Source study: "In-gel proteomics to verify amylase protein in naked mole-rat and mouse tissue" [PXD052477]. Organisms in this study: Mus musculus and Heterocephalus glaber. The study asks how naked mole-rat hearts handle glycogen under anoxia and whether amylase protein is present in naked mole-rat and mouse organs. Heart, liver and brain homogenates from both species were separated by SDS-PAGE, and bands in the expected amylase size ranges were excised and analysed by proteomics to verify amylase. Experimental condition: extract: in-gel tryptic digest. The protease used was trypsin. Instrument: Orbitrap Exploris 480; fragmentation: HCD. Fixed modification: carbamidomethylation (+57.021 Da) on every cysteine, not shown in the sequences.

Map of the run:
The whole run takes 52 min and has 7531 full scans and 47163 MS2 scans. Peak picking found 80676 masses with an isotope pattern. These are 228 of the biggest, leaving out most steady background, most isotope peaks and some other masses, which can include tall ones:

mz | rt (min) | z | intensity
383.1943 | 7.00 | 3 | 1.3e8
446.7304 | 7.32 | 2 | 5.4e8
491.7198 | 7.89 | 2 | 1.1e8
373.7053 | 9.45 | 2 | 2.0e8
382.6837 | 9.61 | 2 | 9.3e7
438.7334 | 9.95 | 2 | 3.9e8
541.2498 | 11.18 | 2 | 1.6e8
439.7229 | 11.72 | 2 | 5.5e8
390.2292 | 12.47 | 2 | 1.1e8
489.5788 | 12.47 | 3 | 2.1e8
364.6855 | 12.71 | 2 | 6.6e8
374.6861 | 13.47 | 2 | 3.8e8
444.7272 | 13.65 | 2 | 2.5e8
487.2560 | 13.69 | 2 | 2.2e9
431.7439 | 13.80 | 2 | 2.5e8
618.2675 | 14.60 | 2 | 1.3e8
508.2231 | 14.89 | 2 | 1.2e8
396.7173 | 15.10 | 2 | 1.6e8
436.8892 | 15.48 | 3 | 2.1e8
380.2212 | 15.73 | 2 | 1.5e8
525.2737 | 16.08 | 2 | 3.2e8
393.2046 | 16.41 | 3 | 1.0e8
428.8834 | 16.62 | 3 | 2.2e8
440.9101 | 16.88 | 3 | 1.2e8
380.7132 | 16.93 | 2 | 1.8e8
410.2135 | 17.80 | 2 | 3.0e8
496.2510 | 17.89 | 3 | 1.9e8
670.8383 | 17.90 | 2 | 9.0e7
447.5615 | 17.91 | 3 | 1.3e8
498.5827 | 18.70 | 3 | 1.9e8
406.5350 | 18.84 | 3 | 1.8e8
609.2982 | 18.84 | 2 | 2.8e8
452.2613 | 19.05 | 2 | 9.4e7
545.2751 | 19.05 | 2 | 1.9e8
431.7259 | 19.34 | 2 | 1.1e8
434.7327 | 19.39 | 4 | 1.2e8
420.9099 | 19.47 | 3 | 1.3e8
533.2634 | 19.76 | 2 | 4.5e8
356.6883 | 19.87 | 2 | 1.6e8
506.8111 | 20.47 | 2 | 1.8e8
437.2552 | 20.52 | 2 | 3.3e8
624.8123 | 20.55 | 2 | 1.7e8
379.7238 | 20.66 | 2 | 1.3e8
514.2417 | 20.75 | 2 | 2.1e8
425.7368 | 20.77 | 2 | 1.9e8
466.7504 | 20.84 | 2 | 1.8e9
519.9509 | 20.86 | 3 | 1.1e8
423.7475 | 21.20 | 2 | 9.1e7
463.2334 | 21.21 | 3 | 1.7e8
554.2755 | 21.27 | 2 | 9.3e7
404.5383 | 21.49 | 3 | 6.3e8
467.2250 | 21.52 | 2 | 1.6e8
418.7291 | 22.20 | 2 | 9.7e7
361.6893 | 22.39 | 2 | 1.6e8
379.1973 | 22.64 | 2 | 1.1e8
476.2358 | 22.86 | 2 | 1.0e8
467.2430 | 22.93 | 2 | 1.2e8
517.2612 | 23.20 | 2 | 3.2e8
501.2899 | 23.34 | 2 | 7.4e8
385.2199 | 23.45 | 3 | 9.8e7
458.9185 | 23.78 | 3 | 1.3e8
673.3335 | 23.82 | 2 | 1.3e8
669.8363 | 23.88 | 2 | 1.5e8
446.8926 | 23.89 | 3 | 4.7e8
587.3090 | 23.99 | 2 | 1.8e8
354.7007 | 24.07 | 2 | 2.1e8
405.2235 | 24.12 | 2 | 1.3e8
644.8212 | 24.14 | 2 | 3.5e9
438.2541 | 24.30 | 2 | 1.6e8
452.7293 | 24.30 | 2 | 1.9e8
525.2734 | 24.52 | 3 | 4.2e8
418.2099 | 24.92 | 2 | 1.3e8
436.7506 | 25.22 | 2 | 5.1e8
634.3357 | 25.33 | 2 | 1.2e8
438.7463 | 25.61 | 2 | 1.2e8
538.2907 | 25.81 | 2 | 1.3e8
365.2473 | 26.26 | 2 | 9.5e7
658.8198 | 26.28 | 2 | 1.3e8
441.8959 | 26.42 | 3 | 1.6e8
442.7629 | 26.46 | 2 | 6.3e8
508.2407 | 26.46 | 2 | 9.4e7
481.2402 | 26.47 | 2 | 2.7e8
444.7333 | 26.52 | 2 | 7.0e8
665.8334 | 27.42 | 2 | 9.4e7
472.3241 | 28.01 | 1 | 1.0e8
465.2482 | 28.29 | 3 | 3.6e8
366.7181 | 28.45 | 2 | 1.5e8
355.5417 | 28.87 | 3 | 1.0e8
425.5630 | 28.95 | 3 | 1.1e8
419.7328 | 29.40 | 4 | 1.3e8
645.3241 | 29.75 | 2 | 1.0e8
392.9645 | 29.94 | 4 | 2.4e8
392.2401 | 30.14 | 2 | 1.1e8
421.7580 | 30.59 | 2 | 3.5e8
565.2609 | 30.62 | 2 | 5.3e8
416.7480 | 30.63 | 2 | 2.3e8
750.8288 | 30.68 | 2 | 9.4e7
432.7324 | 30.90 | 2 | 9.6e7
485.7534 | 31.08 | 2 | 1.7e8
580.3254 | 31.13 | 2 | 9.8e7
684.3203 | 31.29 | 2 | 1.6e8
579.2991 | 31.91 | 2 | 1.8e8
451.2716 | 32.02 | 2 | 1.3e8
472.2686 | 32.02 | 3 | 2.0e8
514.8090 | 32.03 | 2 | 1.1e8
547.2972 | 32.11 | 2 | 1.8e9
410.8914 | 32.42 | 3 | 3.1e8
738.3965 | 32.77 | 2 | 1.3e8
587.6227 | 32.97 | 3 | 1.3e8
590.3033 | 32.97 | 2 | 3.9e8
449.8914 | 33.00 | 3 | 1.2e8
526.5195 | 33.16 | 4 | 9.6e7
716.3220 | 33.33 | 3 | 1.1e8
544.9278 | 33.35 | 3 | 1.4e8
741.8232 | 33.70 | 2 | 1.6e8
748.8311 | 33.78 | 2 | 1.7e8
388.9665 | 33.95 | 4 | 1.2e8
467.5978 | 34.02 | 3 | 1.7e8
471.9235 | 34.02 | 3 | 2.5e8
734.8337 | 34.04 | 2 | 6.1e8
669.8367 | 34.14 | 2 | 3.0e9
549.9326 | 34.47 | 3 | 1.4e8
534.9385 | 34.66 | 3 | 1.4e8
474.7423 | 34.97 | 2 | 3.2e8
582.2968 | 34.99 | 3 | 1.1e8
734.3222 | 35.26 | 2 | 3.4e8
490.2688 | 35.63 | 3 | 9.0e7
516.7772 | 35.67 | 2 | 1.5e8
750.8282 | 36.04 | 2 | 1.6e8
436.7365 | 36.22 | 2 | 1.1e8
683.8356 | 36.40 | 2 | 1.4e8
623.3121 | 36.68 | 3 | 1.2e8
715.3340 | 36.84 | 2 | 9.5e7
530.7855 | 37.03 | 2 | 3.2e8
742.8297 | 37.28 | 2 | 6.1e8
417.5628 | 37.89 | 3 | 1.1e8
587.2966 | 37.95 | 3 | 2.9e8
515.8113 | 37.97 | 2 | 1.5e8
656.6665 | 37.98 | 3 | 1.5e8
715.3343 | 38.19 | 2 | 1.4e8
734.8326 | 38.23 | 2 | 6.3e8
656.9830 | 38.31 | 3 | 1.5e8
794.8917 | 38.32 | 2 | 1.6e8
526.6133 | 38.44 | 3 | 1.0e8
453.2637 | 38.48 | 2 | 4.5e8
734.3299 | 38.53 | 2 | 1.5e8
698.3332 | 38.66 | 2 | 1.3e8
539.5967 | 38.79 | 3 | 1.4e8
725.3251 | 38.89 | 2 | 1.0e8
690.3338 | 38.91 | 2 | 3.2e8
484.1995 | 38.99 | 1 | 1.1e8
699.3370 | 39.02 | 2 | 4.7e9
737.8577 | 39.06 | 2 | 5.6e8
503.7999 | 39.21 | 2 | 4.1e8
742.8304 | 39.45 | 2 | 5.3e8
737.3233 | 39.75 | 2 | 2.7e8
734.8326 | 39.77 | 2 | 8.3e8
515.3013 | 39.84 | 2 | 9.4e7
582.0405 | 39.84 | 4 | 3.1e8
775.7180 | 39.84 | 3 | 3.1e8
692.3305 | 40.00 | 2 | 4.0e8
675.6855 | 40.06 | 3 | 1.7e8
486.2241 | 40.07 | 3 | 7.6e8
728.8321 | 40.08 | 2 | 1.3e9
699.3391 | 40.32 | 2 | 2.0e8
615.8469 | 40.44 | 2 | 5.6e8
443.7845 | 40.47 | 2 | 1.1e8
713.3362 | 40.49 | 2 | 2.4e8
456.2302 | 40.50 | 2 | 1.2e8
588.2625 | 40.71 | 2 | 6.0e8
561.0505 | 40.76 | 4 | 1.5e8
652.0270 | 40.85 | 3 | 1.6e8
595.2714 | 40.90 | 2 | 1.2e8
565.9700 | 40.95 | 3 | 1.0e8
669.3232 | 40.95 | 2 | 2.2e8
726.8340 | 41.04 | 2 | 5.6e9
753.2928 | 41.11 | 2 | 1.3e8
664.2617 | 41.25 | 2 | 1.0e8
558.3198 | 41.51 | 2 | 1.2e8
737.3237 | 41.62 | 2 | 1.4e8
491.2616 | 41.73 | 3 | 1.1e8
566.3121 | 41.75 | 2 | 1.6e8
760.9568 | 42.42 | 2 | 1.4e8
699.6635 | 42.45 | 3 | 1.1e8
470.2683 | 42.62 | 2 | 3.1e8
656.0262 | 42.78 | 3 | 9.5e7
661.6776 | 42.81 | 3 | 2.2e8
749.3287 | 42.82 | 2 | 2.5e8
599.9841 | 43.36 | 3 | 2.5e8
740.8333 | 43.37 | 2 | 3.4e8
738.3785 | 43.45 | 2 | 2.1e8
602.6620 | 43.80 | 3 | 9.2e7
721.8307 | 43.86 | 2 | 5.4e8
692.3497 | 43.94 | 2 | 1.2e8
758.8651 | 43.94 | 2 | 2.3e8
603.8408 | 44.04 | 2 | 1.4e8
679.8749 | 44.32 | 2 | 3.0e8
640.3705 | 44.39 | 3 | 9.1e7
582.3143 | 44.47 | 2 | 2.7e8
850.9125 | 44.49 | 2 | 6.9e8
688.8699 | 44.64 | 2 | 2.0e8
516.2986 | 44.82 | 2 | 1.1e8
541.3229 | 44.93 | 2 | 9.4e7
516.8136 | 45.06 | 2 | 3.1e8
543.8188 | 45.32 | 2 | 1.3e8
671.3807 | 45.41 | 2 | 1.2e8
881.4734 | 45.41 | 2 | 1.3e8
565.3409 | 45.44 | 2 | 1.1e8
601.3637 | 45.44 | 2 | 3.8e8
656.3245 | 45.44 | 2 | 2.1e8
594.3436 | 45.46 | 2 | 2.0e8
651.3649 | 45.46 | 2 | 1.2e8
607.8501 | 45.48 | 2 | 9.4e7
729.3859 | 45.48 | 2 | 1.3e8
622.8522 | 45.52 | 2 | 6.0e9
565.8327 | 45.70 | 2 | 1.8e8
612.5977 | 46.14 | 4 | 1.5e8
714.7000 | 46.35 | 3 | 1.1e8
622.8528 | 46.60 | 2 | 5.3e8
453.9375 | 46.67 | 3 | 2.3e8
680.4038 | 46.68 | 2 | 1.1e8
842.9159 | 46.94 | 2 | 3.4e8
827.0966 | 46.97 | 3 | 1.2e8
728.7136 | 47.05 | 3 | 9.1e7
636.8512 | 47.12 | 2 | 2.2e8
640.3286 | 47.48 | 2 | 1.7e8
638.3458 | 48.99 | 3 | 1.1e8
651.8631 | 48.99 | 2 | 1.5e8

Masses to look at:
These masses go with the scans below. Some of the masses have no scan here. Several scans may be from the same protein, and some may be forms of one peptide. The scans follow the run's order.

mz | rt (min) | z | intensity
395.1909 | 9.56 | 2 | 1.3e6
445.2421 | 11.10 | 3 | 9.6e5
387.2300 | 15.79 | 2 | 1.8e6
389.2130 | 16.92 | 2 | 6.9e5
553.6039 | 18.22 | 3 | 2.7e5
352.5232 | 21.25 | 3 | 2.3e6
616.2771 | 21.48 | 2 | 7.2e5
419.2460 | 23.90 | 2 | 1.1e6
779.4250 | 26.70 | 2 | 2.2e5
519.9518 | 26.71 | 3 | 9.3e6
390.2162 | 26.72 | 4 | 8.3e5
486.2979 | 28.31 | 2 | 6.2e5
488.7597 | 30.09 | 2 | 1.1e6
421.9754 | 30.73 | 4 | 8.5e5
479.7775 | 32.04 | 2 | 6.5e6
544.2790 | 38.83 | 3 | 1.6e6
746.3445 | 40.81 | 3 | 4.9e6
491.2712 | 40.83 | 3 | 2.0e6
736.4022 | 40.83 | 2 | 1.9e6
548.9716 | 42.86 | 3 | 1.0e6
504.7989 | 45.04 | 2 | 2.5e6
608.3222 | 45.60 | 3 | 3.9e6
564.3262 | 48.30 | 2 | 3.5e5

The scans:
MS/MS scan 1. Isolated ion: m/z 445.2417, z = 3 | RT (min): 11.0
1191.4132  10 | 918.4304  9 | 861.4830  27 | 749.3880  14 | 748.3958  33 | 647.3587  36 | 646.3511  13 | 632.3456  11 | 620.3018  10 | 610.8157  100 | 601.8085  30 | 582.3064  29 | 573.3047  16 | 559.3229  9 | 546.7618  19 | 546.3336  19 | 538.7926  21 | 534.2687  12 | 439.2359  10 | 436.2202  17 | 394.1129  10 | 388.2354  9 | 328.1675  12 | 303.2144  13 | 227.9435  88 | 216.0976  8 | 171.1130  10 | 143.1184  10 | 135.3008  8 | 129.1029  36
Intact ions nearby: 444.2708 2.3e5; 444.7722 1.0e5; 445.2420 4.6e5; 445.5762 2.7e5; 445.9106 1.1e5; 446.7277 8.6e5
Rank 1: LGSSQLSDKDRK (0.99)
Source protein: acetyl-CoA carboxylase (ACACB, A0A0P6K3R0, Heterocephalus glaber)
Peak identities:
1191.4132  10 <unassigned> | 918.4304  9 <unassigned> | 861.4830  27 <y7> | 749.3880  14 <unassigned> | 748.3958  33 <y6> | 647.3587  36 <unassigned> | 646.3511  13 <unassigned> | 632.3456  11 <unassigned> | 620.3018  10 <unassigned> | 610.8157  100 <y11^2+> | 601.8085  30 <y11-H2O^2+> | 582.3064  29 <y10^2+> | 573.3047  16 <y10-H2O^2+> | 559.3229  9 <unassigned> | 546.7618  19 <unassigned> | 546.3336  19 <y4> | 538.7926  21 <y9^2+> | 534.2687  12 <unassigned> | 439.2359  10 <precursor-H2O^3+> | 436.2202  17 <unassigned> | 394.1129  10 <unassigned> | 388.2354  9 <unassigned> | 328.1675  12 <unassigned> | 303.2144  13 <y2> | 227.9435  88 <unassigned> | 216.0976  8 <internal SQ> | 171.1130  10 <b2> | 143.1184  10 <a2> | 135.3008  8 <unassigned> | 129.1029  36 <y1-H2O>

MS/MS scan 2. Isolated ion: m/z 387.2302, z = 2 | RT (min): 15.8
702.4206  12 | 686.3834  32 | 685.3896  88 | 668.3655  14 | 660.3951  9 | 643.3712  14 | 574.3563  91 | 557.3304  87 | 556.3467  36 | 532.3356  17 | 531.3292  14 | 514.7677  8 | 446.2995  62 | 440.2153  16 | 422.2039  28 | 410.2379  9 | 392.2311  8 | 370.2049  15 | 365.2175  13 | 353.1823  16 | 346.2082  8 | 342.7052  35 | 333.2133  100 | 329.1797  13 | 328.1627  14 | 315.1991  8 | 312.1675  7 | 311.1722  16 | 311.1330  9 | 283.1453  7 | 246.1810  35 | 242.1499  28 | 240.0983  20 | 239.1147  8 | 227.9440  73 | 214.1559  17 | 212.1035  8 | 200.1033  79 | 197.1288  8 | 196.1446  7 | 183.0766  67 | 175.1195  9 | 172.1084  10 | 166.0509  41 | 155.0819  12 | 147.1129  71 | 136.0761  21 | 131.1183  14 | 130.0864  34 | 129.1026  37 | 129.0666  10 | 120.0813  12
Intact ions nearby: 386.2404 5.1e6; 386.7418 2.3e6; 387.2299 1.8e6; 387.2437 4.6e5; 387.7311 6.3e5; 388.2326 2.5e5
Rank 1: AQQLSVK (0.99)
Source protein: Complement component C8 gamma chain isoform X1 (C8g, A0AAX6QWW9, Heterocephalus glaber)
Peak identities:
702.4206  12 <y6> | 686.3834  32 <unassigned> | 685.3896  88 <y6-NH3> | 668.3655  14 <unassigned> | 660.3951  9 <unassigned> | 643.3712  14 <unassigned> | 574.3563  91 <y5> | 557.3304  87 <y5-NH3> | 556.3467  36 <y5-H2O> | 532.3356  17 <unassigned> | 531.3292  14 <unassigned> | 514.7677  8 <unassigned> | 446.2995  62 <y4> | 440.2153  16 <unassigned> | 422.2039  28 <unassigned> | 410.2379  9 <unassigned> | 392.2311  8 <unassigned> | 370.2049  15 <unassigned> | 365.2175  13 <unassigned> | 353.1823  16 <unassigned> | 346.2082  8 <unassigned> | 342.7052  35 <y6-H2O^2+> | 333.2133  100 <y3> | 329.1797  13 <internal QLS> | 328.1627  14 <b3> | 315.1991  8 <y3-H2O> | 312.1675  7 <unassigned> | 311.1722  16 <internal QLS-H2O> | 311.1330  9 <b3-NH3> | 283.1453  7 <unassigned> | 246.1810  35 <y2> | 242.1499  28 <internal QL> | 240.0983  20 <unassigned> | 239.1147  8 <unassigned> | 227.9440  73 <unassigned> | 214.1559  17 <internal QL-CO> | 212.1035  8 <unassigned> | 200.1033  79 <b2> | 197.1288  8 <unassigned> | 196.1446  7 <unassigned> | 183.0766  67 <b2-NH3> | 175.1195  9 <unassigned> | 172.1084  10 <a2> | 166.0509  41 <unassigned> | 155.0819  12 <unassigned> | 147.1129  71 <y1> | 136.0761  21 <unassigned> | 131.1183  14 <unassigned> | 130.0864  34 <y1-NH3> | 129.1026  37 <y1-H2O> | 129.0666  10 <unassigned> | 120.0813  12 <unassigned>

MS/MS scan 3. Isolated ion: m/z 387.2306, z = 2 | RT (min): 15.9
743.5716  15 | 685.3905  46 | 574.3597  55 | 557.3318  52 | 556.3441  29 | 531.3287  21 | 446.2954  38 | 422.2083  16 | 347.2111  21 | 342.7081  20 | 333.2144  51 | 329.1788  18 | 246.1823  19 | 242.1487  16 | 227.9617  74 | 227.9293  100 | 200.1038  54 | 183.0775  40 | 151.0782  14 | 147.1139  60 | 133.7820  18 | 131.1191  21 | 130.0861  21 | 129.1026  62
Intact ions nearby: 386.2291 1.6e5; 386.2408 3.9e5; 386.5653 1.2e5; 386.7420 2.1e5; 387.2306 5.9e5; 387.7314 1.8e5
The same precursor as scan 2 and at about the same time. The peaks in common include that scan's b2, y1, y2, y3, y4 and y5.
Rank 1: AQQLSVK (0.99)
Source protein: Complement component C8 gamma chain isoform X1 (C8g, A0AAX6QWW9, Heterocephalus glaber)
Peak identities:
743.5716  15 <unassigned> | 685.3905  46 <y6-NH3> | 574.3597  55 <y5> | 557.3318  52 <y5-NH3> | 556.3441  29 <y5-H2O> | 531.3287  21 <unassigned> | 446.2954  38 <y4> | 422.2083  16 <unassigned> | 347.2111  21 <unassigned> | 342.7081  20 <y6-H2O^2+> | 333.2144  51 <y3> | 329.1788  18 <unassigned> | 246.1823  19 <y2> | 242.1487  16 <internal QL> | 227.9617  74 <unassigned> | 227.9293  100 <unassigned> | 200.1038  54 <b2> | 183.0775  40 <b2-NH3> | 151.0782  14 <unassigned> | 147.1139  60 <y1> | 133.7820  18 <unassigned> | 131.1191  21 <unassigned> | 130.0861  21 <y1-NH3> | 129.1026  62 <y1-H2O>

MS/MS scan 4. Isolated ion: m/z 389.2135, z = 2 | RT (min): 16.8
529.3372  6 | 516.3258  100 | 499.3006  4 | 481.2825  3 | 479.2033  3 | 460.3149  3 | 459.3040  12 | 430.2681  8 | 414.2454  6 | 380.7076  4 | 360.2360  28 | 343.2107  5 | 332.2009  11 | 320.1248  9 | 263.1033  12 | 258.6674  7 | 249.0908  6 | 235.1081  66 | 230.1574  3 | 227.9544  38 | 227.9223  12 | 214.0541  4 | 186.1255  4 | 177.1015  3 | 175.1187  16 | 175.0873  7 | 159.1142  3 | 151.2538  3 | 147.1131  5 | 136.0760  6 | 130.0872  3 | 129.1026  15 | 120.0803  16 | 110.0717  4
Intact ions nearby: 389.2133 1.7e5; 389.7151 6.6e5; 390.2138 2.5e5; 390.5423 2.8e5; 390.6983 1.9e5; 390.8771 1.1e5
Rank 1: no reliable match

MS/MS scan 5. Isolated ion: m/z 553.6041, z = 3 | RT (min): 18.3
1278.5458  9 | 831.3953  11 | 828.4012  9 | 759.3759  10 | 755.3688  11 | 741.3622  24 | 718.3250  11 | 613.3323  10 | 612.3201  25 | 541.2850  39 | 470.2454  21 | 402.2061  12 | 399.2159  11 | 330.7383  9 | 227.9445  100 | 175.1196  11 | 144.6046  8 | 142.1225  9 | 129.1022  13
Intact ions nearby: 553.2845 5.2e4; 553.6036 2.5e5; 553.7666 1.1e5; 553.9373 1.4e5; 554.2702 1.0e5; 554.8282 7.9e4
Rank 1: IM[+15.9949]ERDGLSEAAAHSR (0.99)
Source protein: Bifunctional coenzyme A synthase (Coasy, A0AAX6R193, Heterocephalus glaber)
Peak identities:
1278.5458  9 <unassigned> | 831.3953  11 <b7> | 828.4012  9 <y8> | 759.3759  10 <unassigned> | 755.3688  11 <unassigned> | 741.3622  24 <y7> | 718.3250  11 <b6> | 613.3323  10 <unassigned> | 612.3201  25 <y6> | 541.2850  39 <y5> | 470.2454  21 <y4> | 402.2061  12 <unassigned> | 399.2159  11 <y3> | 330.7383  9 <unassigned> | 227.9445  100 <unassigned> | 175.1196  11 <y1> | 144.6046  8 <unassigned> | 142.1225  9 <unassigned> | 129.1022  13 <unassigned>

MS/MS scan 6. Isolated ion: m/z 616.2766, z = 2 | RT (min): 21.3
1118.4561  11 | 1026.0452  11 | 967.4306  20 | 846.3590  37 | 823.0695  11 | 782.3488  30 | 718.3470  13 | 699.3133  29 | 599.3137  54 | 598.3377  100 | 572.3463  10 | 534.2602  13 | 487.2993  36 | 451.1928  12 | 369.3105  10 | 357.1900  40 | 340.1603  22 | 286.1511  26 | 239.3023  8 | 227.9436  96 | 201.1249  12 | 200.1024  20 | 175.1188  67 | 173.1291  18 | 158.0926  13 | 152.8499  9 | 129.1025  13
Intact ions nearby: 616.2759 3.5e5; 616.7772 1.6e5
Rank 1: LSGQM[+15.9949]TFM[+15.9949]ER (0.90)
Source protein: UDP-glucuronosyltransferase (LOC101698281, G5BZ78, Heterocephalus glaber)
Peak identities:
1118.4561  11 <y9> | 1026.0452  11 <unassigned> | 967.4306  20 <y8-CH4SO> | 846.3590  37 <y6> | 823.0695  11 <unassigned> | 782.3488  30 <y6-CH4SO> | 718.3470  13 <unassigned> | 699.3133  29 <y5> | 599.3137  54 <unassigned> | 598.3377  100 <unassigned> | 572.3463  10 <unassigned> | 534.2602  13 <unassigned> | 487.2993  36 <unassigned> | 451.1928  12 <y3> | 369.3105  10 <unassigned> | 357.1900  40 <unassigned> | 340.1603  22 <unassigned> | 286.1511  26 <y2-H2O> | 239.3023  8 <unassigned> | 227.9436  96 <unassigned> | 201.1249  12 <b2> | 200.1024  20 <unassigned> | 175.1188  67 <y1> | 173.1291  18 <a2> | 158.0926  13 <y1-NH3> | 152.8499  9 <unassigned> | 129.1025  13 <unassigned>

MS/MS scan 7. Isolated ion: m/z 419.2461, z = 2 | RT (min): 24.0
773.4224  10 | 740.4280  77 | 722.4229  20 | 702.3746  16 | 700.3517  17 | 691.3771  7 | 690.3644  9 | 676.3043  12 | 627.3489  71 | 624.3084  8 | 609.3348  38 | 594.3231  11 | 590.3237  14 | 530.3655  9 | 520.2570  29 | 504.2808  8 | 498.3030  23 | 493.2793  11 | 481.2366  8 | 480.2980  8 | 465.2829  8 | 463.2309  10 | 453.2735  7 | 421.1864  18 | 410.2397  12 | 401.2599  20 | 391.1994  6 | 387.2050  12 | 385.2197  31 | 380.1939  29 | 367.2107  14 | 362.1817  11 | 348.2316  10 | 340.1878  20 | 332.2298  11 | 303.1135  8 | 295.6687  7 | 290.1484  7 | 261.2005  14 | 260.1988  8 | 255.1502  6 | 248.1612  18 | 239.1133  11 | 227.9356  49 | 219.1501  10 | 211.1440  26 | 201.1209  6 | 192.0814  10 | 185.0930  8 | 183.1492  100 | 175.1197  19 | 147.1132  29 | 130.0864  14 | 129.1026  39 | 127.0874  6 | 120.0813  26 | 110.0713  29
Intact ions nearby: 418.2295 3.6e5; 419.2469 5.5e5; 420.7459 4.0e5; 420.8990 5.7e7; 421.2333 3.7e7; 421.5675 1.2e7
Rank 1: LPEHITK (0.25); or PLEHITK (0.25); or other (0.50)
The order of two neighbouring residues is in doubt.
Source protein: Serine/threonine-protein kinase D1 (Prkd1, Q62101, Mus musculus), if the peptide is right
Peak identities for the first candidate:
773.4224  10 <unassigned> | 740.4280  77 <unassigned> | 722.4229  20 <unassigned> | 702.3746  16 <unassigned> | 700.3517  17 <unassigned> | 691.3771  7 <b6> | 690.3644  9 <unassigned> | 676.3043  12 <unassigned> | 627.3489  71 <y5> | 624.3084  8 <unassigned> | 609.3348  38 <y5-H2O> | 594.3231  11 <unassigned> | 590.3237  14 <b5> | 530.3655  9 <unassigned> | 520.2570  29 <unassigned> | 504.2808  8 <unassigned> | 498.3030  23 <y4> | 493.2793  11 <unassigned> | 481.2366  8 <unassigned> | 480.2980  8 <y4-H2O> | 465.2829  8 <unassigned> | 463.2309  10 <unassigned> | 453.2735  7 <unassigned> | 421.1864  18 <unassigned> | 410.2397  12 <precursor-H2O^2+> | 401.2599  20 <unassigned> | 391.1994  6 <unassigned> | 387.2050  12 <unassigned> | 385.2197  31 <unassigned> | 380.1939  29 <internal EHI> | 367.2107  14 <unassigned> | 362.1817  11 <internal EHI-H2O> | 348.2316  10 <unassigned> | 340.1878  20 <b3> | 332.2298  11 <unassigned> | 303.1135  8 <unassigned> | 295.6687  7 <b5^2+> | 290.1484  7 <unassigned> | 261.2005  14 <unassigned> | 260.1988  8 <unassigned> | 255.1502  6 <unassigned> | 248.1612  18 <y2> | 239.1133  11 <unassigned> | 227.9356  49 <unassigned> | 219.1501  10 <unassigned> | 211.1440  26 <b2> | 201.1209  6 <unassigned> | 192.0814  10 <unassigned> | 185.0930  8 <unassigned> | 183.1492  100 <a2> | 175.1197  19 <unassigned> | 147.1132  29 <y1> | 130.0864  14 <y1-NH3> | 129.1026  39 <y1-H2O> | 127.0874  6 <unassigned> | 120.0813  26 <unassigned> | 110.0713  29 <imm(H)>

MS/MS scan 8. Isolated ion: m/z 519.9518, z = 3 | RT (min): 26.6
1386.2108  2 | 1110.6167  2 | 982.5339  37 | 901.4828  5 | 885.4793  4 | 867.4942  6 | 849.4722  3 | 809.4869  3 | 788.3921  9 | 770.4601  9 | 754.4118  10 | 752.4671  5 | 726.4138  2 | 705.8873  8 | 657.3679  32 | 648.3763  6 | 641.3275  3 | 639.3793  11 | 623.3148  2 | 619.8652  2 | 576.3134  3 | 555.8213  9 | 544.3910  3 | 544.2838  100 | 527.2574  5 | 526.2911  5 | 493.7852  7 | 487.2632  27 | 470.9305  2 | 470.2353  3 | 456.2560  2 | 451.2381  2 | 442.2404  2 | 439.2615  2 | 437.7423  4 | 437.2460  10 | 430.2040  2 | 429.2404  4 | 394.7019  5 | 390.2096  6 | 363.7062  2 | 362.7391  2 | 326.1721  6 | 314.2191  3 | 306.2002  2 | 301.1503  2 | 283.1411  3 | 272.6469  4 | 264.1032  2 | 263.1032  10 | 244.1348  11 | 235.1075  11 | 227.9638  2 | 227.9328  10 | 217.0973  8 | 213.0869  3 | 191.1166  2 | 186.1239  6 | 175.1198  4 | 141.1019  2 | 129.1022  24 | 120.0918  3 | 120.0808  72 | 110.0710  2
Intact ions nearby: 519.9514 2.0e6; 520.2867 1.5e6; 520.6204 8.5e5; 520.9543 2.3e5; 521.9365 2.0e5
Rank 1: FDGKKPDILGPNTR (0.99)
Source protein: UDP-glucuronosyltransferase (LOC101698281, G5BZ78, Heterocephalus glaber)
Peak identities:
1386.2108  2 <unassigned> | 1110.6167  2 <y10> | 982.5339  37 <y9> | 901.4828  5 <b8> | 885.4793  4 <y8> | 867.4942  6 <unassigned> | 849.4722  3 <unassigned> | 809.4869  3 <unassigned> | 788.3921  9 <b7> | 770.4601  9 <y7> | 754.4118  10 <unassigned> | 752.4671  5 <unassigned> | 726.4138  2 <unassigned> | 705.8873  8 <y13^2+> | 657.3679  32 <y6> | 648.3763  6 <y12^2+> | 641.3275  3 <unassigned> | 639.3793  11 <y12-H2O^2+> | 623.3148  2 <unassigned> | 619.8652  2 <y11^2+> | 576.3134  3 <b5> | 555.8213  9 <y10^2+> | 544.3910  3 <unassigned> | 544.2838  100 <y5> | 527.2574  5 <y5-NH3> | 526.2911  5 <unassigned> | 493.7852  7 <unassigned> | 487.2632  27 <y4> | 470.9305  2 <y13^3+> | 470.2353  3 <y4-NH3> | 456.2560  2 <unassigned> | 451.2381  2 <b8^2+> | 442.2404  2 <b8-H2O^2+> | 439.2615  2 <unassigned> | 437.7423  4 <unassigned> | 437.2460  10 <unassigned> | 430.2040  2 <b4-H2O> | 429.2404  4 <unassigned> | 394.7019  5 <b7^2+> | 390.2096  6 <y3> | 363.7062  2 <unassigned> | 362.7391  2 <unassigned> | 326.1721  6 <internal PDI> | 314.2191  3 <internal GKK> | 306.2002  2 <unassigned> | 301.1503  2 <internal DGK> | 283.1411  3 <unassigned> | 272.6469  4 <y5^2+> | 264.1032  2 <unassigned> | 263.1032  10 <b2> | 244.1348  11 <y4^2+> | 235.1075  11 <a2> | 227.9638  2 <unassigned> | 227.9328  10 <unassigned> | 217.0973  8 <unassigned> | 213.0869  3 <internal PD> | 191.1166  2 <unassigned> | 186.1239  6 <internal GK> | 175.1198  4 <y1> | 141.1019  2 <unassigned> | 129.1022  24 <unassigned> | 120.0918  3 <unassigned> | 120.0808  72 <imm(F)> | 110.0710  2 <unassigned>

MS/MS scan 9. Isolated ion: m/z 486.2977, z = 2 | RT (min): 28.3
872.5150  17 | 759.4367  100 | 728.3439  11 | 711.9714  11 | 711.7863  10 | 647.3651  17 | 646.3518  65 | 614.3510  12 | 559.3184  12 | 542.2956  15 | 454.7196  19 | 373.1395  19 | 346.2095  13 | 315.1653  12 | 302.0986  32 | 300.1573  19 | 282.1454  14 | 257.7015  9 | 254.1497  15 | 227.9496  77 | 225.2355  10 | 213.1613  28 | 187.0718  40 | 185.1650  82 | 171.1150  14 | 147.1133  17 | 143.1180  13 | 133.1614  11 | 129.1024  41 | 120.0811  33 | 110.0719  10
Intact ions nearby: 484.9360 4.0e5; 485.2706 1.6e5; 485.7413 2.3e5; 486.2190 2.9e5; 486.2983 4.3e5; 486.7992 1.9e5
Rank 1: VLLSNVQAK (0.95)
Source protein: Bifunctional coenzyme A synthase (Coasy, A0AAX6R193, Heterocephalus glaber)
Peak identities:
872.5150  17 <y8> | 759.4367  100 <y7> | 728.3439  11 <unassigned> | 711.9714  11 <unassigned> | 711.7863  10 <unassigned> | 647.3651  17 <unassigned> | 646.3518  65 <y6> | 614.3510  12 <unassigned> | 559.3184  12 <y5> | 542.2956  15 <y5-NH3> | 454.7196  19 <unassigned> | 373.1395  19 <unassigned> | 346.2095  13 <y3> | 315.1653  12 <y6-NH3^2+> | 302.0986  32 <unassigned> | 300.1573  19 <unassigned> | 282.1454  14 <unassigned> | 257.7015  9 <unassigned> | 254.1497  15 <unassigned> | 227.9496  77 <unassigned> | 225.2355  10 <unassigned> | 213.1613  28 <b2> | 187.0718  40 <unassigned> | 185.1650  82 <a2> | 171.1150  14 <unassigned> | 147.1133  17 <y1> | 143.1180  13 <unassigned> | 133.1614  11 <unassigned> | 129.1024  41 <y1-H2O> | 120.0811  33 <unassigned> | 110.0719  10 <unassigned>

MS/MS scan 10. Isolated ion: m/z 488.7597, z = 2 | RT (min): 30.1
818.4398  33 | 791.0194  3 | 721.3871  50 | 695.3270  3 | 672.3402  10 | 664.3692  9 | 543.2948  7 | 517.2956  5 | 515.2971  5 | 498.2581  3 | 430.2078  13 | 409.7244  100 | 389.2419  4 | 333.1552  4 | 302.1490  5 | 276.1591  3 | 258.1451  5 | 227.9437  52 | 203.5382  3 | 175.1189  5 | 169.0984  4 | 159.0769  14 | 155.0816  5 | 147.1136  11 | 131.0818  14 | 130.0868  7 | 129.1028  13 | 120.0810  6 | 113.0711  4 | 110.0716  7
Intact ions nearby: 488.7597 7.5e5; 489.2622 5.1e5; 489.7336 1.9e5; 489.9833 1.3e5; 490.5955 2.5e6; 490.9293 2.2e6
Rank 1: ASPGFQLEK (0.99)
Source protein: a variant or close relative of UDP-glucuronosyltransferase (LOC101698281, G5BZ78, Heterocephalus glaber)
Peak identities:
818.4398  33 <y7> | 791.0194  3 <unassigned> | 721.3871  50 <y6> | 695.3270  3 <unassigned> | 672.3402  10 <internal PGFQLE> | 664.3692  9 <y5> | 543.2948  7 <internal PGFQL> | 517.2956  5 <y4> | 515.2971  5 <unassigned> | 498.2581  3 <unassigned> | 430.2078  13 <internal PGFQ> | 409.7244  100 <y7^2+> | 389.2419  4 <y3> | 333.1552  4 <internal GFQ> | 302.1490  5 <internal PGF> | 276.1591  3 <y2> | 258.1451  5 <y2-H2O> | 227.9437  52 <unassigned> | 203.5382  3 <unassigned> | 175.1189  5 <unassigned> | 169.0984  4 <unassigned> | 159.0769  14 <b2> | 155.0816  5 <internal PG> | 147.1136  11 <y1> | 131.0818  14 <a2> | 130.0868  7 <y1-NH3> | 129.1028  13 <y1-H2O> | 120.0810  6 <imm(F)> | 113.0711  4 <unassigned> | 110.0716  7 <unassigned>

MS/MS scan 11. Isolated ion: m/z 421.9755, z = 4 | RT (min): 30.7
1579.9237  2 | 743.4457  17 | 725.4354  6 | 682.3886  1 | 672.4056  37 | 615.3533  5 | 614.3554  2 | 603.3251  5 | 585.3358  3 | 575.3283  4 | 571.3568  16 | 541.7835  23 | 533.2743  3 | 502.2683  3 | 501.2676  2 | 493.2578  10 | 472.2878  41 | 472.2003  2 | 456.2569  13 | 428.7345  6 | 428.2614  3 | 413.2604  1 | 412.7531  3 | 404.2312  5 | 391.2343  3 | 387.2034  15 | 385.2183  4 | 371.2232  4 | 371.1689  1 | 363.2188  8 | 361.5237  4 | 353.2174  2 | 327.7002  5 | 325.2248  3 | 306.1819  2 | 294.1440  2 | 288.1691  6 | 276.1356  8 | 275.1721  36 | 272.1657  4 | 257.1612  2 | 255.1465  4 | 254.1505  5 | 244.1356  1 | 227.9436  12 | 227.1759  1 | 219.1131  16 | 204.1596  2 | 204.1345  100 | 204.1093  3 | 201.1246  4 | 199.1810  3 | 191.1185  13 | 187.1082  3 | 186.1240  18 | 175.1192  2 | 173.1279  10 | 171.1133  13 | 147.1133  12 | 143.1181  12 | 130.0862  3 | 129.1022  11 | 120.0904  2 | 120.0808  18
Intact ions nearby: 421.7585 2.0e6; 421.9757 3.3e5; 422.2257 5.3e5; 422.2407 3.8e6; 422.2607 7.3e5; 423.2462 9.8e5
Rank 1: LRDAFPEDRPELAR (0.99)
Source protein: PX domain-containing protein 1 (Pxdc1, A0AAX6PC06, Heterocephalus glaber)
Peak identities:
1579.9237  2 <unassigned> | 743.4457  17 <unassigned> | 725.4354  6 <unassigned> | 682.3886  1 <unassigned> | 672.4056  37 <unassigned> | 615.3533  5 <unassigned> | 614.3554  2 <unassigned> | 603.3251  5 <b5> | 585.3358  3 <y5> | 575.3283  4 <a5> | 571.3568  16 <unassigned> | 541.7835  23 <y9^2+> | 533.2743  3 <y9-NH3^2+> | 502.2683  3 <unassigned> | 501.2676  2 <unassigned> | 493.2578  10 <y8^2+> | 472.2878  41 <unassigned> | 472.2003  2 <unassigned> | 456.2569  13 <b4> | 428.7345  6 <y7^2+> | 428.2614  3 <a4> | 413.2604  1 <unassigned> | 412.7531  3 <unassigned> | 404.2312  5 <unassigned> | 391.2343  3 <unassigned> | 387.2034  15 <unassigned> | 385.2183  4 <b3> | 371.2232  4 <y6^2+> | 371.1689  1 <unassigned> | 363.2188  8 <unassigned> | 361.5237  4 <y9^3+> | 353.2174  2 <unassigned> | 327.7002  5 <unassigned> | 325.2248  3 <unassigned> | 306.1819  2 <unassigned> | 294.1440  2 <unassigned> | 288.1691  6 <unassigned> | 276.1356  8 <unassigned> | 275.1721  36 <unassigned> | 272.1657  4 <unassigned> | 257.1612  2 <unassigned> | 255.1465  4 <unassigned> | 254.1505  5 <unassigned> | 244.1356  1 <unassigned> | 227.9436  12 <unassigned> | 227.1759  1 <unassigned> | 219.1131  16 <unassigned> | 204.1596  2 <unassigned> | 204.1345  100 <unassigned> | 204.1093  3 <unassigned> | 201.1246  4 <unassigned> | 199.1810  3 <unassigned> | 191.1185  13 <unassigned> | 187.1082  3 <unassigned> | 186.1240  18 <unassigned> | 175.1192  2 <y1> | 173.1279  10 <unassigned> | 171.1133  13 <unassigned> | 147.1133  12 <unassigned> | 143.1181  12 <unassigned> | 130.0862  3 <unassigned> | 129.1022  11 <unassigned> | 120.0904  2 <unassigned> | 120.0808  18 <imm(F)>
Further peaks fit a co-eluting peptide: VATVSLPR [z=2] - b2 171.1133, y4 472.2878, y5 571.3568, y6 672.4056, y7 743.4457

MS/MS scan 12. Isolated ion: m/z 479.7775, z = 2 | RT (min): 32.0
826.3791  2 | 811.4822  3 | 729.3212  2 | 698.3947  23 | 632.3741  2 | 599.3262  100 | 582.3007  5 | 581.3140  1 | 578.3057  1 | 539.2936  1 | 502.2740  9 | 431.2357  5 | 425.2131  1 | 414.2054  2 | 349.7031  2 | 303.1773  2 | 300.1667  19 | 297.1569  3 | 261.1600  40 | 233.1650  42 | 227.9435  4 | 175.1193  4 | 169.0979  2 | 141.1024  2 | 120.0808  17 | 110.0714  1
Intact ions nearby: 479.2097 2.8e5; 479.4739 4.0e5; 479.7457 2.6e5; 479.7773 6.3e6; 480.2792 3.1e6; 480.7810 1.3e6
Rank 1: FLVPAQGAR (0.99)
Source protein: Complement component C8 gamma chain isoform X1 (C8g, A0AAX6QWW9, Heterocephalus glaber)
Peak identities:
826.3791  2 <unassigned> | 811.4822  3 <y8> | 729.3212  2 <unassigned> | 698.3947  23 <y7> | 632.3741  2 <unassigned> | 599.3262  100 <y6> | 582.3007  5 <y6-NH3> | 581.3140  1 <unassigned> | 578.3057  1 <unassigned> | 539.2936  1 <unassigned> | 502.2740  9 <y5> | 431.2357  5 <y4> | 425.2131  1 <internal PAQGA> | 414.2054  2 <y4-NH3> | 349.7031  2 <y7^2+> | 303.1773  2 <y3> | 300.1667  19 <y6^2+> | 297.1569  3 <internal PAQ> | 261.1600  40 <b2> | 233.1650  42 <a2> | 227.9435  4 <unassigned> | 175.1193  4 <y1> | 169.0979  2 <internal PA> | 141.1024  2 <internal PA-CO> | 120.0808  17 <imm(F)> | 110.0714  1 <unassigned>

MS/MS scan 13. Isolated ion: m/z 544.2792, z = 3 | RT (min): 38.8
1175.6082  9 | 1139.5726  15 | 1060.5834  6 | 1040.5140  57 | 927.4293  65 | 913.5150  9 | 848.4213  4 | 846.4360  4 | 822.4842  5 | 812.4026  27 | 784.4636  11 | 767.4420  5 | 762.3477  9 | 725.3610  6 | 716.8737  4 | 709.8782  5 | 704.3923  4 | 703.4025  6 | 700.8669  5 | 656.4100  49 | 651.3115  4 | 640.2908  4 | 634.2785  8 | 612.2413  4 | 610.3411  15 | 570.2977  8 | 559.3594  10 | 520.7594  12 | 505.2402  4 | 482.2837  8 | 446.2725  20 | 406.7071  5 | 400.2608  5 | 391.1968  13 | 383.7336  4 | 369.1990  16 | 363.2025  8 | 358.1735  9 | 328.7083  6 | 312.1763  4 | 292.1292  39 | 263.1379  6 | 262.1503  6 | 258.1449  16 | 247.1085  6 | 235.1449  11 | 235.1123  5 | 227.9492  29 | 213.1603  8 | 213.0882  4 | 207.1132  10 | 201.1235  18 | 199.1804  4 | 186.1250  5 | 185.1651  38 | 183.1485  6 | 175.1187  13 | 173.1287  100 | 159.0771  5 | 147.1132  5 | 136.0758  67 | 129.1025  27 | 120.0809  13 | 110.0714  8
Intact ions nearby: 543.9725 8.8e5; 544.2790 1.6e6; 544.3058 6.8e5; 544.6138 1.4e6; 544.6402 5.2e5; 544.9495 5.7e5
Rank 1: SLGAYVIDSDQLGHR (0.99)
Source protein: Bifunctional coenzyme A synthase (Coasy, A0AAX6R193, Heterocephalus glaber)
Peak identities:
1175.6082  9 <unassigned> | 1139.5726  15 <y10> | 1060.5834  6 <unassigned> | 1040.5140  57 <y9> | 927.4293  65 <y8> | 913.5150  9 <unassigned> | 848.4213  4 <unassigned> | 846.4360  4 <unassigned> | 822.4842  5 <unassigned> | 812.4026  27 <y7> | 784.4636  11 <unassigned> | 767.4420  5 <unassigned> | 762.3477  9 <unassigned> | 725.3610  6 <y6> | 716.8737  4 <unassigned> | 709.8782  5 <unassigned> | 704.3923  4 <b7> | 703.4025  6 <unassigned> | 700.8669  5 <unassigned> | 656.4100  49 <unassigned> | 651.3115  4 <unassigned> | 640.2908  4 <unassigned> | 634.2785  8 <unassigned> | 612.2413  4 <unassigned> | 610.3411  15 <y5> | 570.2977  8 <y10^2+> | 559.3594  10 <unassigned> | 520.7594  12 <y9^2+> | 505.2402  4 <unassigned> | 482.2837  8 <y4> | 446.2725  20 <unassigned> | 406.7071  5 <y7^2+> | 400.2608  5 <unassigned> | 391.1968  13 <internal GAYV> | 383.7336  4 <unassigned> | 369.1990  16 <y3> | 363.2025  8 <unassigned> | 358.1735  9 <unassigned> | 328.7083  6 <unassigned> | 312.1763  4 <y2> | 292.1292  39 <internal GAY> | 263.1379  6 <internal YV> | 262.1503  6 <unassigned> | 258.1449  16 <b3> | 247.1085  6 <unassigned> | 235.1449  11 <internal YV-CO> | 235.1123  5 <unassigned> | 227.9492  29 <unassigned> | 213.1603  8 <internal VI> | 213.0882  4 <unassigned> | 207.1132  10 <unassigned> | 201.1235  18 <b2> | 199.1804  4 <unassigned> | 186.1250  5 <unassigned> | 185.1651  38 <internal VI-CO> | 183.1485  6 <unassigned> | 175.1187  13 <y1> | 173.1287  100 <a2> | 159.0771  5 <unassigned> | 147.1132  5 <unassigned> | 136.0758  67 <imm(Y)> | 129.1025  27 <unassigned> | 120.0809  13 <unassigned> | 110.0714  8 <imm(H)>

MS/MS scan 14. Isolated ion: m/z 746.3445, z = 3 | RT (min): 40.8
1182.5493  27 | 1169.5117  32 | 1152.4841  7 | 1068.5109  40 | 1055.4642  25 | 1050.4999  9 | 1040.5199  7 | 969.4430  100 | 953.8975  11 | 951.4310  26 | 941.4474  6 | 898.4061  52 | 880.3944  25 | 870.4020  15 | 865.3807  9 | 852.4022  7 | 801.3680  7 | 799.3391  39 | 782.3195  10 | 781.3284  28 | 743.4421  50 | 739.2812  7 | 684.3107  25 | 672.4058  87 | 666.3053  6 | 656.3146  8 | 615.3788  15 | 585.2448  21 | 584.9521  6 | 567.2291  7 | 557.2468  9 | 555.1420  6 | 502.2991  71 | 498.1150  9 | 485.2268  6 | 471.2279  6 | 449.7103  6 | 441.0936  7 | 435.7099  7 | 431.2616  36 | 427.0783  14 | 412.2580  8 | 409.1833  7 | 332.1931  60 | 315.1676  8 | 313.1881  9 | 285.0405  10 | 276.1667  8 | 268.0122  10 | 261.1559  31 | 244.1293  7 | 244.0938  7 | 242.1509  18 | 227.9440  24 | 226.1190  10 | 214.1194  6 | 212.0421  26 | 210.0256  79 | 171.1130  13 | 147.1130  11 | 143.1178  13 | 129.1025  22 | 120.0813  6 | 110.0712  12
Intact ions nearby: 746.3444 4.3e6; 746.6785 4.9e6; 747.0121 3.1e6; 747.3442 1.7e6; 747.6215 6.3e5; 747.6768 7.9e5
Rank 1: not identified

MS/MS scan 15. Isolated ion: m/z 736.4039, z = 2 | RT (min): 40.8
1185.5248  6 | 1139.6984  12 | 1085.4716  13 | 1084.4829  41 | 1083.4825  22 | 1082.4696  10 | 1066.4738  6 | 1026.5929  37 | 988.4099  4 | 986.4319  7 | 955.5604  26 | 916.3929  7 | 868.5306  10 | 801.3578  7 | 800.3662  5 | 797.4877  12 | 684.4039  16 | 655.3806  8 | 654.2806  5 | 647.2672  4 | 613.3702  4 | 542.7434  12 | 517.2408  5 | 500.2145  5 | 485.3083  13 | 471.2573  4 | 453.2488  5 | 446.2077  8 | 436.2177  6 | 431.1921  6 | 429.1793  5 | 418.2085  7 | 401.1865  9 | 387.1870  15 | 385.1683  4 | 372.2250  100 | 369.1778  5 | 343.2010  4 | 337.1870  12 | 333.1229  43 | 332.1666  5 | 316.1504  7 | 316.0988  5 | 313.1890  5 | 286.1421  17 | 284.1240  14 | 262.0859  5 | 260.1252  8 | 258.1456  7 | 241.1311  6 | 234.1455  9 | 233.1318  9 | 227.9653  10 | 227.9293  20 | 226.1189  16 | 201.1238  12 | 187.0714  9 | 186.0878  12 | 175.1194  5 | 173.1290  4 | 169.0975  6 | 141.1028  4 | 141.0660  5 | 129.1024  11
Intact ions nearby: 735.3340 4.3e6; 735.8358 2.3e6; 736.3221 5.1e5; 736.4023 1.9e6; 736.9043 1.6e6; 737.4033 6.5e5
Rank 1: ANM[+15.9949]IASALAQIPQK (0.99)
Source protein: UDP-glucuronosyltransferase (LOC101698281, G5BZ78, Heterocephalus glaber)
Peak identities:
1185.5248  6 <unassigned> | 1139.6984  12 <unassigned> | 1085.4716  13 <unassigned> | 1084.4829  41 <unassigned> | 1083.4825  22 <unassigned> | 1082.4696  10 <unassigned> | 1066.4738  6 <unassigned> | 1026.5929  37 <y10> | 988.4099  4 <unassigned> | 986.4319  7 <unassigned> | 955.5604  26 <y9> | 916.3929  7 <unassigned> | 868.5306  10 <y8> | 801.3578  7 <unassigned> | 800.3662  5 <unassigned> | 797.4877  12 <y7> | 684.4039  16 <y6> | 655.3806  8 <unassigned> | 654.2806  5 <unassigned> | 647.2672  4 <unassigned> | 613.3702  4 <y5> | 542.7434  12 <unassigned> | 517.2408  5 <b5> | 500.2145  5 <b5-NH3> | 485.3083  13 <y4> | 471.2573  4 <unassigned> | 453.2488  5 <b5-CH4SO> | 446.2077  8 <b4> | 436.2177  6 <unassigned> | 431.1921  6 <unassigned> | 429.1793  5 <b4-NH3> | 418.2085  7 <unassigned> | 401.1865  9 <unassigned> | 387.1870  15 <unassigned> | 385.1683  4 <unassigned> | 372.2250  100 <y3> | 369.1778  5 <unassigned> | 343.2010  4 <internal IASA> | 337.1870  12 <unassigned> | 333.1229  43 <b3> | 332.1666  5 <internal M[+15.9949]IA> | 316.1504  7 <unassigned> | 316.0988  5 <b3-NH3> | 313.1890  5 <internal LAQ> | 286.1421  17 <unassigned> | 284.1240  14 <unassigned> | 262.0859  5 <internal NM[+15.9949]> | 260.1252  8 <unassigned> | 258.1456  7 <y2-NH3> | 241.1311  6 <unassigned> | 234.1455  9 <unassigned> | 233.1318  9 <unassigned> | 227.9653  10 <unassigned> | 227.9293  20 <unassigned> | 226.1189  16 <internal PQ> | 201.1238  12 <unassigned> | 187.0714  9 <unassigned> | 186.0878  12 <b2> | 175.1194  5 <unassigned> | 173.1290  4 <unassigned> | 169.0975  6 <unassigned> | 141.1028  4 <unassigned> | 141.0660  5 <unassigned> | 129.1024  11 <y1-H2O>

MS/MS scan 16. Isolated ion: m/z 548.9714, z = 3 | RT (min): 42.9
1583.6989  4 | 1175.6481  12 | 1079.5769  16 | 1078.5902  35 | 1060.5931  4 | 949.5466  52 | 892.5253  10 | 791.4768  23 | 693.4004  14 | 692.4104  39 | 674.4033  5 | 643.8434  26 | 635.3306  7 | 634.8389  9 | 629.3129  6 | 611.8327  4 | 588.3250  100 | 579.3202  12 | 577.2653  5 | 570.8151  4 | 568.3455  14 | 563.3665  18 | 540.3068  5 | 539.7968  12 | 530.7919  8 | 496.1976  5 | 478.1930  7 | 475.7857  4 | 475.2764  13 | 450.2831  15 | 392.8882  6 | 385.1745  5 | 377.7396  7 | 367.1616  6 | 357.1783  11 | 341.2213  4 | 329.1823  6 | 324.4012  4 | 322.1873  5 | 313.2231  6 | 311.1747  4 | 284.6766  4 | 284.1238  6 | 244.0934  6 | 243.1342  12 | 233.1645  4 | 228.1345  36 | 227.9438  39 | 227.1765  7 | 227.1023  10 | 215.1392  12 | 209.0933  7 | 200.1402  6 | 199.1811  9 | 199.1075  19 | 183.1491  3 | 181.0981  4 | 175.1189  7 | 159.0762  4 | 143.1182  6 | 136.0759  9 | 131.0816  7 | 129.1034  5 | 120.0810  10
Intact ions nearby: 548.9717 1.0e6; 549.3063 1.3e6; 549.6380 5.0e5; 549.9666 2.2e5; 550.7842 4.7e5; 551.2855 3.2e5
Rank 1: GGILEPEGTVEIKFR (0.99)
Source protein: acetyl-CoA carboxylase (ACACB, A0A0P6K3R0, Heterocephalus glaber)
Peak identities:
1583.6989  4 <unassigned> | 1175.6481  12 <y10> | 1079.5769  16 <unassigned> | 1078.5902  35 <y9> | 1060.5931  4 <unassigned> | 949.5466  52 <y8> | 892.5253  10 <y7> | 791.4768  23 <y6> | 693.4004  14 <unassigned> | 692.4104  39 <y5> | 674.4033  5 <y5-H2O> | 643.8434  26 <y11-H2O^2+> | 635.3306  7 <unassigned> | 634.8389  9 <unassigned> | 629.3129  6 <unassigned> | 611.8327  4 <unassigned> | 588.3250  100 <y10^2+> | 579.3202  12 <y10-H2O^2+> | 577.2653  5 <unassigned> | 570.8151  4 <unassigned> | 568.3455  14 <unassigned> | 563.3665  18 <y4> | 540.3068  5 <unassigned> | 539.7968  12 <y9^2+> | 530.7919  8 <y9-H2O^2+> | 496.1976  5 <unassigned> | 478.1930  7 <unassigned> | 475.7857  4 <unassigned> | 475.2764  13 <y8^2+> | 450.2831  15 <y3> | 392.8882  6 <unassigned> | 385.1745  5 <internal PEGT> | 377.7396  7 <unassigned> | 367.1616  6 <unassigned> | 357.1783  11 <unassigned> | 341.2213  4 <b4> | 329.1823  6 <unassigned> | 324.4012  4 <unassigned> | 322.1873  5 <y2> | 313.2231  6 <a4> | 311.1747  4 <unassigned> | 284.6766  4 <unassigned> | 284.1238  6 <internal PEG> | 244.0934  6 <unassigned> | 243.1342  12 <internal LE> | 233.1645  4 <unassigned> | 228.1345  36 <b3> | 227.9438  39 <unassigned> | 227.1765  7 <internal IL> | 227.1023  10 <internal EP> | 215.1392  12 <internal LE-CO> | 209.0933  7 <internal EP-H2O> | 200.1402  6 <a3> | 199.1811  9 <internal IL-CO> | 199.1075  19 <internal EP-CO> | 183.1491  3 <unassigned> | 181.0981  4 <unassigned> | 175.1189  7 <y1> | 159.0762  4 <internal GT> | 143.1182  6 <unassigned> | 136.0759  9 <unassigned> | 131.0816  7 <internal GT-CO> | 129.1034  5 <unassigned> | 120.0810  10 <imm(F)>

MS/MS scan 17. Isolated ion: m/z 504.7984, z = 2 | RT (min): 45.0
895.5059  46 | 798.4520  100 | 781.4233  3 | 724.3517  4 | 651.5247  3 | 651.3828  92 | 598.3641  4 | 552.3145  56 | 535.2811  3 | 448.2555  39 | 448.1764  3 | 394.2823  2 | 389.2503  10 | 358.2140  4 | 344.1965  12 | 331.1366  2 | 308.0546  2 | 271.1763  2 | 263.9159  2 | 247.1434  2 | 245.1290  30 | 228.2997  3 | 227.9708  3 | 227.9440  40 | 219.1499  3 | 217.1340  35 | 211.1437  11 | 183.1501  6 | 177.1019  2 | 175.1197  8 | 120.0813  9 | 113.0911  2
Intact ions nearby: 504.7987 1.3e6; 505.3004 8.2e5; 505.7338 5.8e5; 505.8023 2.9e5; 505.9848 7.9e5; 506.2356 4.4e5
Rank 1: IPFVYTLR (0.99)
Source protein: UDP-glucuronosyltransferase (LOC101698281, G5BZ78, Heterocephalus glaber) (or a close relative)
Peak identities:
895.5059  46 <y7> | 798.4520  100 <y6> | 781.4233  3 <y6-NH3> | 724.3517  4 <unassigned> | 651.5247  3 <unassigned> | 651.3828  92 <y5> | 598.3641  4 <unassigned> | 552.3145  56 <y4> | 535.2811  3 <y4-NH3> | 448.2555  39 <y7^2+> | 448.1764  3 <unassigned> | 394.2823  2 <unassigned> | 389.2503  10 <y3> | 358.2140  4 <b3> | 344.1965  12 <internal PFV> | 331.1366  2 <unassigned> | 308.0546  2 <unassigned> | 271.1763  2 <y2-NH3> | 263.9159  2 <unassigned> | 247.1434  2 <internal FV> | 245.1290  30 <internal PF> | 228.2997  3 <unassigned> | 227.9708  3 <unassigned> | 227.9440  40 <unassigned> | 219.1499  3 <internal FV-CO> | 217.1340  35 <internal PF-CO> | 211.1437  11 <b2> | 183.1501  6 <a2> | 177.1019  2 <unassigned> | 175.1197  8 <y1> | 120.0813  9 <imm(F)> | 113.0911  2 <unassigned>

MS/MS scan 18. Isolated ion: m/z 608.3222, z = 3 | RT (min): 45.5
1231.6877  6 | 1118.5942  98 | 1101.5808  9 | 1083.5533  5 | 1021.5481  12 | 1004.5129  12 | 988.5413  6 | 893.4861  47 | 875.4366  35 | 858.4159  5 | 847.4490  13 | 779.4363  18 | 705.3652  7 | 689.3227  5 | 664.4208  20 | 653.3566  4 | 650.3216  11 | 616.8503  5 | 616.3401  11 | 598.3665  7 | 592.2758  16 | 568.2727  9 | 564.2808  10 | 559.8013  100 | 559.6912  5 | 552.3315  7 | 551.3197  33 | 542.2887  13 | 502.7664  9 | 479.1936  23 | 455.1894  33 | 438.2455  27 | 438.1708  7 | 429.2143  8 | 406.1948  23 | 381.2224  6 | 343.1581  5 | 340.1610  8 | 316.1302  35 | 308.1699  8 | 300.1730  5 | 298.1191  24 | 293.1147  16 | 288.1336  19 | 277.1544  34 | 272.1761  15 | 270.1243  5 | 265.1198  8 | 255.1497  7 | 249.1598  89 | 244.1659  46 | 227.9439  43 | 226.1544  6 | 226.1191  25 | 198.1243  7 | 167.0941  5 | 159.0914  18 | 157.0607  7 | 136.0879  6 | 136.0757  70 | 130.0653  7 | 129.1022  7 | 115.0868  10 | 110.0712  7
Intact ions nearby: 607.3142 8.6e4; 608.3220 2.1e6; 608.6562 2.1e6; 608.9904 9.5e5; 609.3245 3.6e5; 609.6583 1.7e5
Rank 1: LYEWLPQNDLLGHPK (0.99)
Source protein: UDP-glucuronosyltransferase (LOC101698281, G5BZ78, Heterocephalus glaber)
Peak identities:
1231.6877  6 <y11> | 1118.5942  98 <y10> | 1101.5808  9 <y10-NH3> | 1083.5533  5 <unassigned> | 1021.5481  12 <y9> | 1004.5129  12 <y9-NH3> | 988.5413  6 <unassigned> | 893.4861  47 <y8> | 875.4366  35 <unassigned> | 858.4159  5 <unassigned> | 847.4490  13 <unassigned> | 779.4363  18 <y7> | 705.3652  7 <b5> | 689.3227  5 <unassigned> | 664.4208  20 <y6> | 653.3566  4 <unassigned> | 650.3216  11 <unassigned> | 616.8503  5 <unassigned> | 616.3401  11 <y11^2+> | 598.3665  7 <unassigned> | 592.2758  16 <b4> | 568.2727  9 <internal PQNDL> | 564.2808  10 <a4> | 559.8013  100 <y10^2+> | 559.6912  5 <unassigned> | 552.3315  7 <unassigned> | 551.3197  33 <y5> | 542.2887  13 <unassigned> | 502.7664  9 <y9-NH3^2+> | 479.1936  23 <internal YEW> | 455.1894  33 <internal PQND> | 438.2455  27 <y4> | 438.1708  7 <unassigned> | 429.2143  8 <internal EWL> | 406.1948  23 <b3> | 381.2224  6 <y3> | 343.1581  5 <internal NDL> | 340.1610  8 <internal PQN> | 316.1302  35 <internal EW> | 308.1699  8 <internal LGH> | 300.1730  5 <internal WL> | 298.1191  24 <internal EW-H2O> | 293.1147  16 <internal YE> | 288.1336  19 <internal EW-CO> | 277.1544  34 <b2> | 272.1761  15 <internal WL-CO> | 270.1243  5 <unassigned> | 265.1198  8 <internal YE-CO> | 255.1497  7 <unassigned> | 249.1598  89 <a2> | 244.1659  46 <y2> | 227.9439  43 <unassigned> | 226.1544  6 <y2-H2O> | 226.1191  25 <internal PQ> | 198.1243  7 <internal PQ-CO> | 167.0941  5 <unassigned> | 159.0914  18 <imm(W)> | 157.0607  7 <unassigned> | 136.0879  6 <unassigned> | 136.0757  70 <imm(Y)> | 130.0653  7 <unassigned> | 129.1022  7 <y1-H2O> | 115.0868  10 <unassigned> | 110.0712  7 <imm(H)>

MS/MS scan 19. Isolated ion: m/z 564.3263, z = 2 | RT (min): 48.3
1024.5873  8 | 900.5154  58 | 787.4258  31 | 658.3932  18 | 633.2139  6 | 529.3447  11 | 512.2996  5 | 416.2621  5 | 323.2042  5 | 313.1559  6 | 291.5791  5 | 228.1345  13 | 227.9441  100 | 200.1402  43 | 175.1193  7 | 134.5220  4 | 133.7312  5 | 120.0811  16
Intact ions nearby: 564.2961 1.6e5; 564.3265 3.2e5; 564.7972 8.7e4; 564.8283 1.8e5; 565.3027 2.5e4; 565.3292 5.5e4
Rank 1: NILEELIQR (0.99)
Source protein: UDP-glucuronosyltransferase (LOC101698281, G5BZ78, Heterocephalus glaber)
Peak identities:
1024.5873  8 <unassigned> | 900.5154  58 <y7> | 787.4258  31 <y6> | 658.3932  18 <y5> | 633.2139  6 <unassigned> | 529.3447  11 <y4> | 512.2996  5 <unassigned> | 416.2621  5 <y3> | 323.2042  5 <b3-H2O> | 313.1559  6 <unassigned> | 291.5791  5 <unassigned> | 228.1345  13 <b2> | 227.9441  100 <unassigned> | 200.1402  43 <a2> | 175.1193  7 <y1> | 134.5220  4 <unassigned> | 133.7312  5 <unassigned> | 120.0811  16 <unassigned>

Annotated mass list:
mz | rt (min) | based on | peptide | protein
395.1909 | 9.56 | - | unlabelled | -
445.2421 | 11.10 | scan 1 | LGSSQLSDKDRK | ACACB
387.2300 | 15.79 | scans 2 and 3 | AQQLSVK | C8g
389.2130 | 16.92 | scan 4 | unlabelled | -
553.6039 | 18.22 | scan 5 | IM[+15.9949]ERDGLSEAAAHSR | Coasy
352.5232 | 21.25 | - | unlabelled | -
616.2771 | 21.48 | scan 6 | LSGQM[+15.9949]TFM[+15.9949]ER | UDP-glucuronosyltransferase (G5BZ78)
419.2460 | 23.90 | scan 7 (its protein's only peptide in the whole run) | LPEHITK (only a guess) | Prkd1, if the peptide is right (rests on one peptide)
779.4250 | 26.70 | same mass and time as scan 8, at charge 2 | FDGKKPDILGPNTR | UDP-glucuronosyltransferase (G5BZ78)
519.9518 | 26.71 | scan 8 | FDGKKPDILGPNTR | UDP-glucuronosyltransferase (G5BZ78)
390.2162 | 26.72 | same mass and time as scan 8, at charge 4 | FDGKKPDILGPNTR | UDP-glucuronosyltransferase (G5BZ78)
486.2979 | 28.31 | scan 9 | VLLSNVQAK | Coasy
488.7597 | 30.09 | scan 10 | ASPGFQLEK | a variant or close relative of UDP-glucuronosyltransferase (G5BZ78)
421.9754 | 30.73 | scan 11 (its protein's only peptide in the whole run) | LRDAFPEDRPELAR | Pxdc1 (rests on one peptide)
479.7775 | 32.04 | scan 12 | FLVPAQGAR | C8g
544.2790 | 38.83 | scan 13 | SLGAYVIDSDQLGHR | Coasy
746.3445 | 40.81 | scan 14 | unlabelled | -
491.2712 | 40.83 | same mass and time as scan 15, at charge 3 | ANM[+15.9949]IASALAQIPQK | UDP-glucuronosyltransferase (G5BZ78)
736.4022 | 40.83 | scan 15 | ANM[+15.9949]IASALAQIPQK | UDP-glucuronosyltransferase (G5BZ78)
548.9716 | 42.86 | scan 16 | GGILEPEGTVEIKFR | ACACB
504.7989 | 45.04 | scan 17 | IPFVYTLR | UDP-glucuronosyltransferase (G5BZ78) (or a close relative)
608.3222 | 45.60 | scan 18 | LYEWLPQNDLLGHPK | UDP-glucuronosyltransferase (G5BZ78)
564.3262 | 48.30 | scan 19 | NILEELIQR | UDP-glucuronosyltransferase (G5BZ78)

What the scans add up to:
- Scans 1 and 16: 2 peptides of acetyl-CoA carboxylase (ACACB, A0A0P6K3R0, Heterocephalus glaber). These scans cover residues 2202-2216 and 2238-2249 of its 2434 residues.
- Scans 2, 3 and 12: 2 peptides of Complement component C8 gamma chain isoform X1 (C8g, A0AAX6QWW9, Heterocephalus glaber). These scans cover residues 112-120 and 143-149 of its 214 residues.
- Scans 5, 9 and 13: 3 peptides of Bifunctional coenzyme A synthase (Coasy, A0AAX6R193, Heterocephalus glaber). These scans cover residues 85-93, 383-397 and 503-517 of its 567 residues.
- Scans 6, 8, 10, 15, 17, 18 and 19: 7 peptides of UDP-glucuronosyltransferase (LOC101698281, G5BZ78, Heterocephalus glaber) or of its close relatives.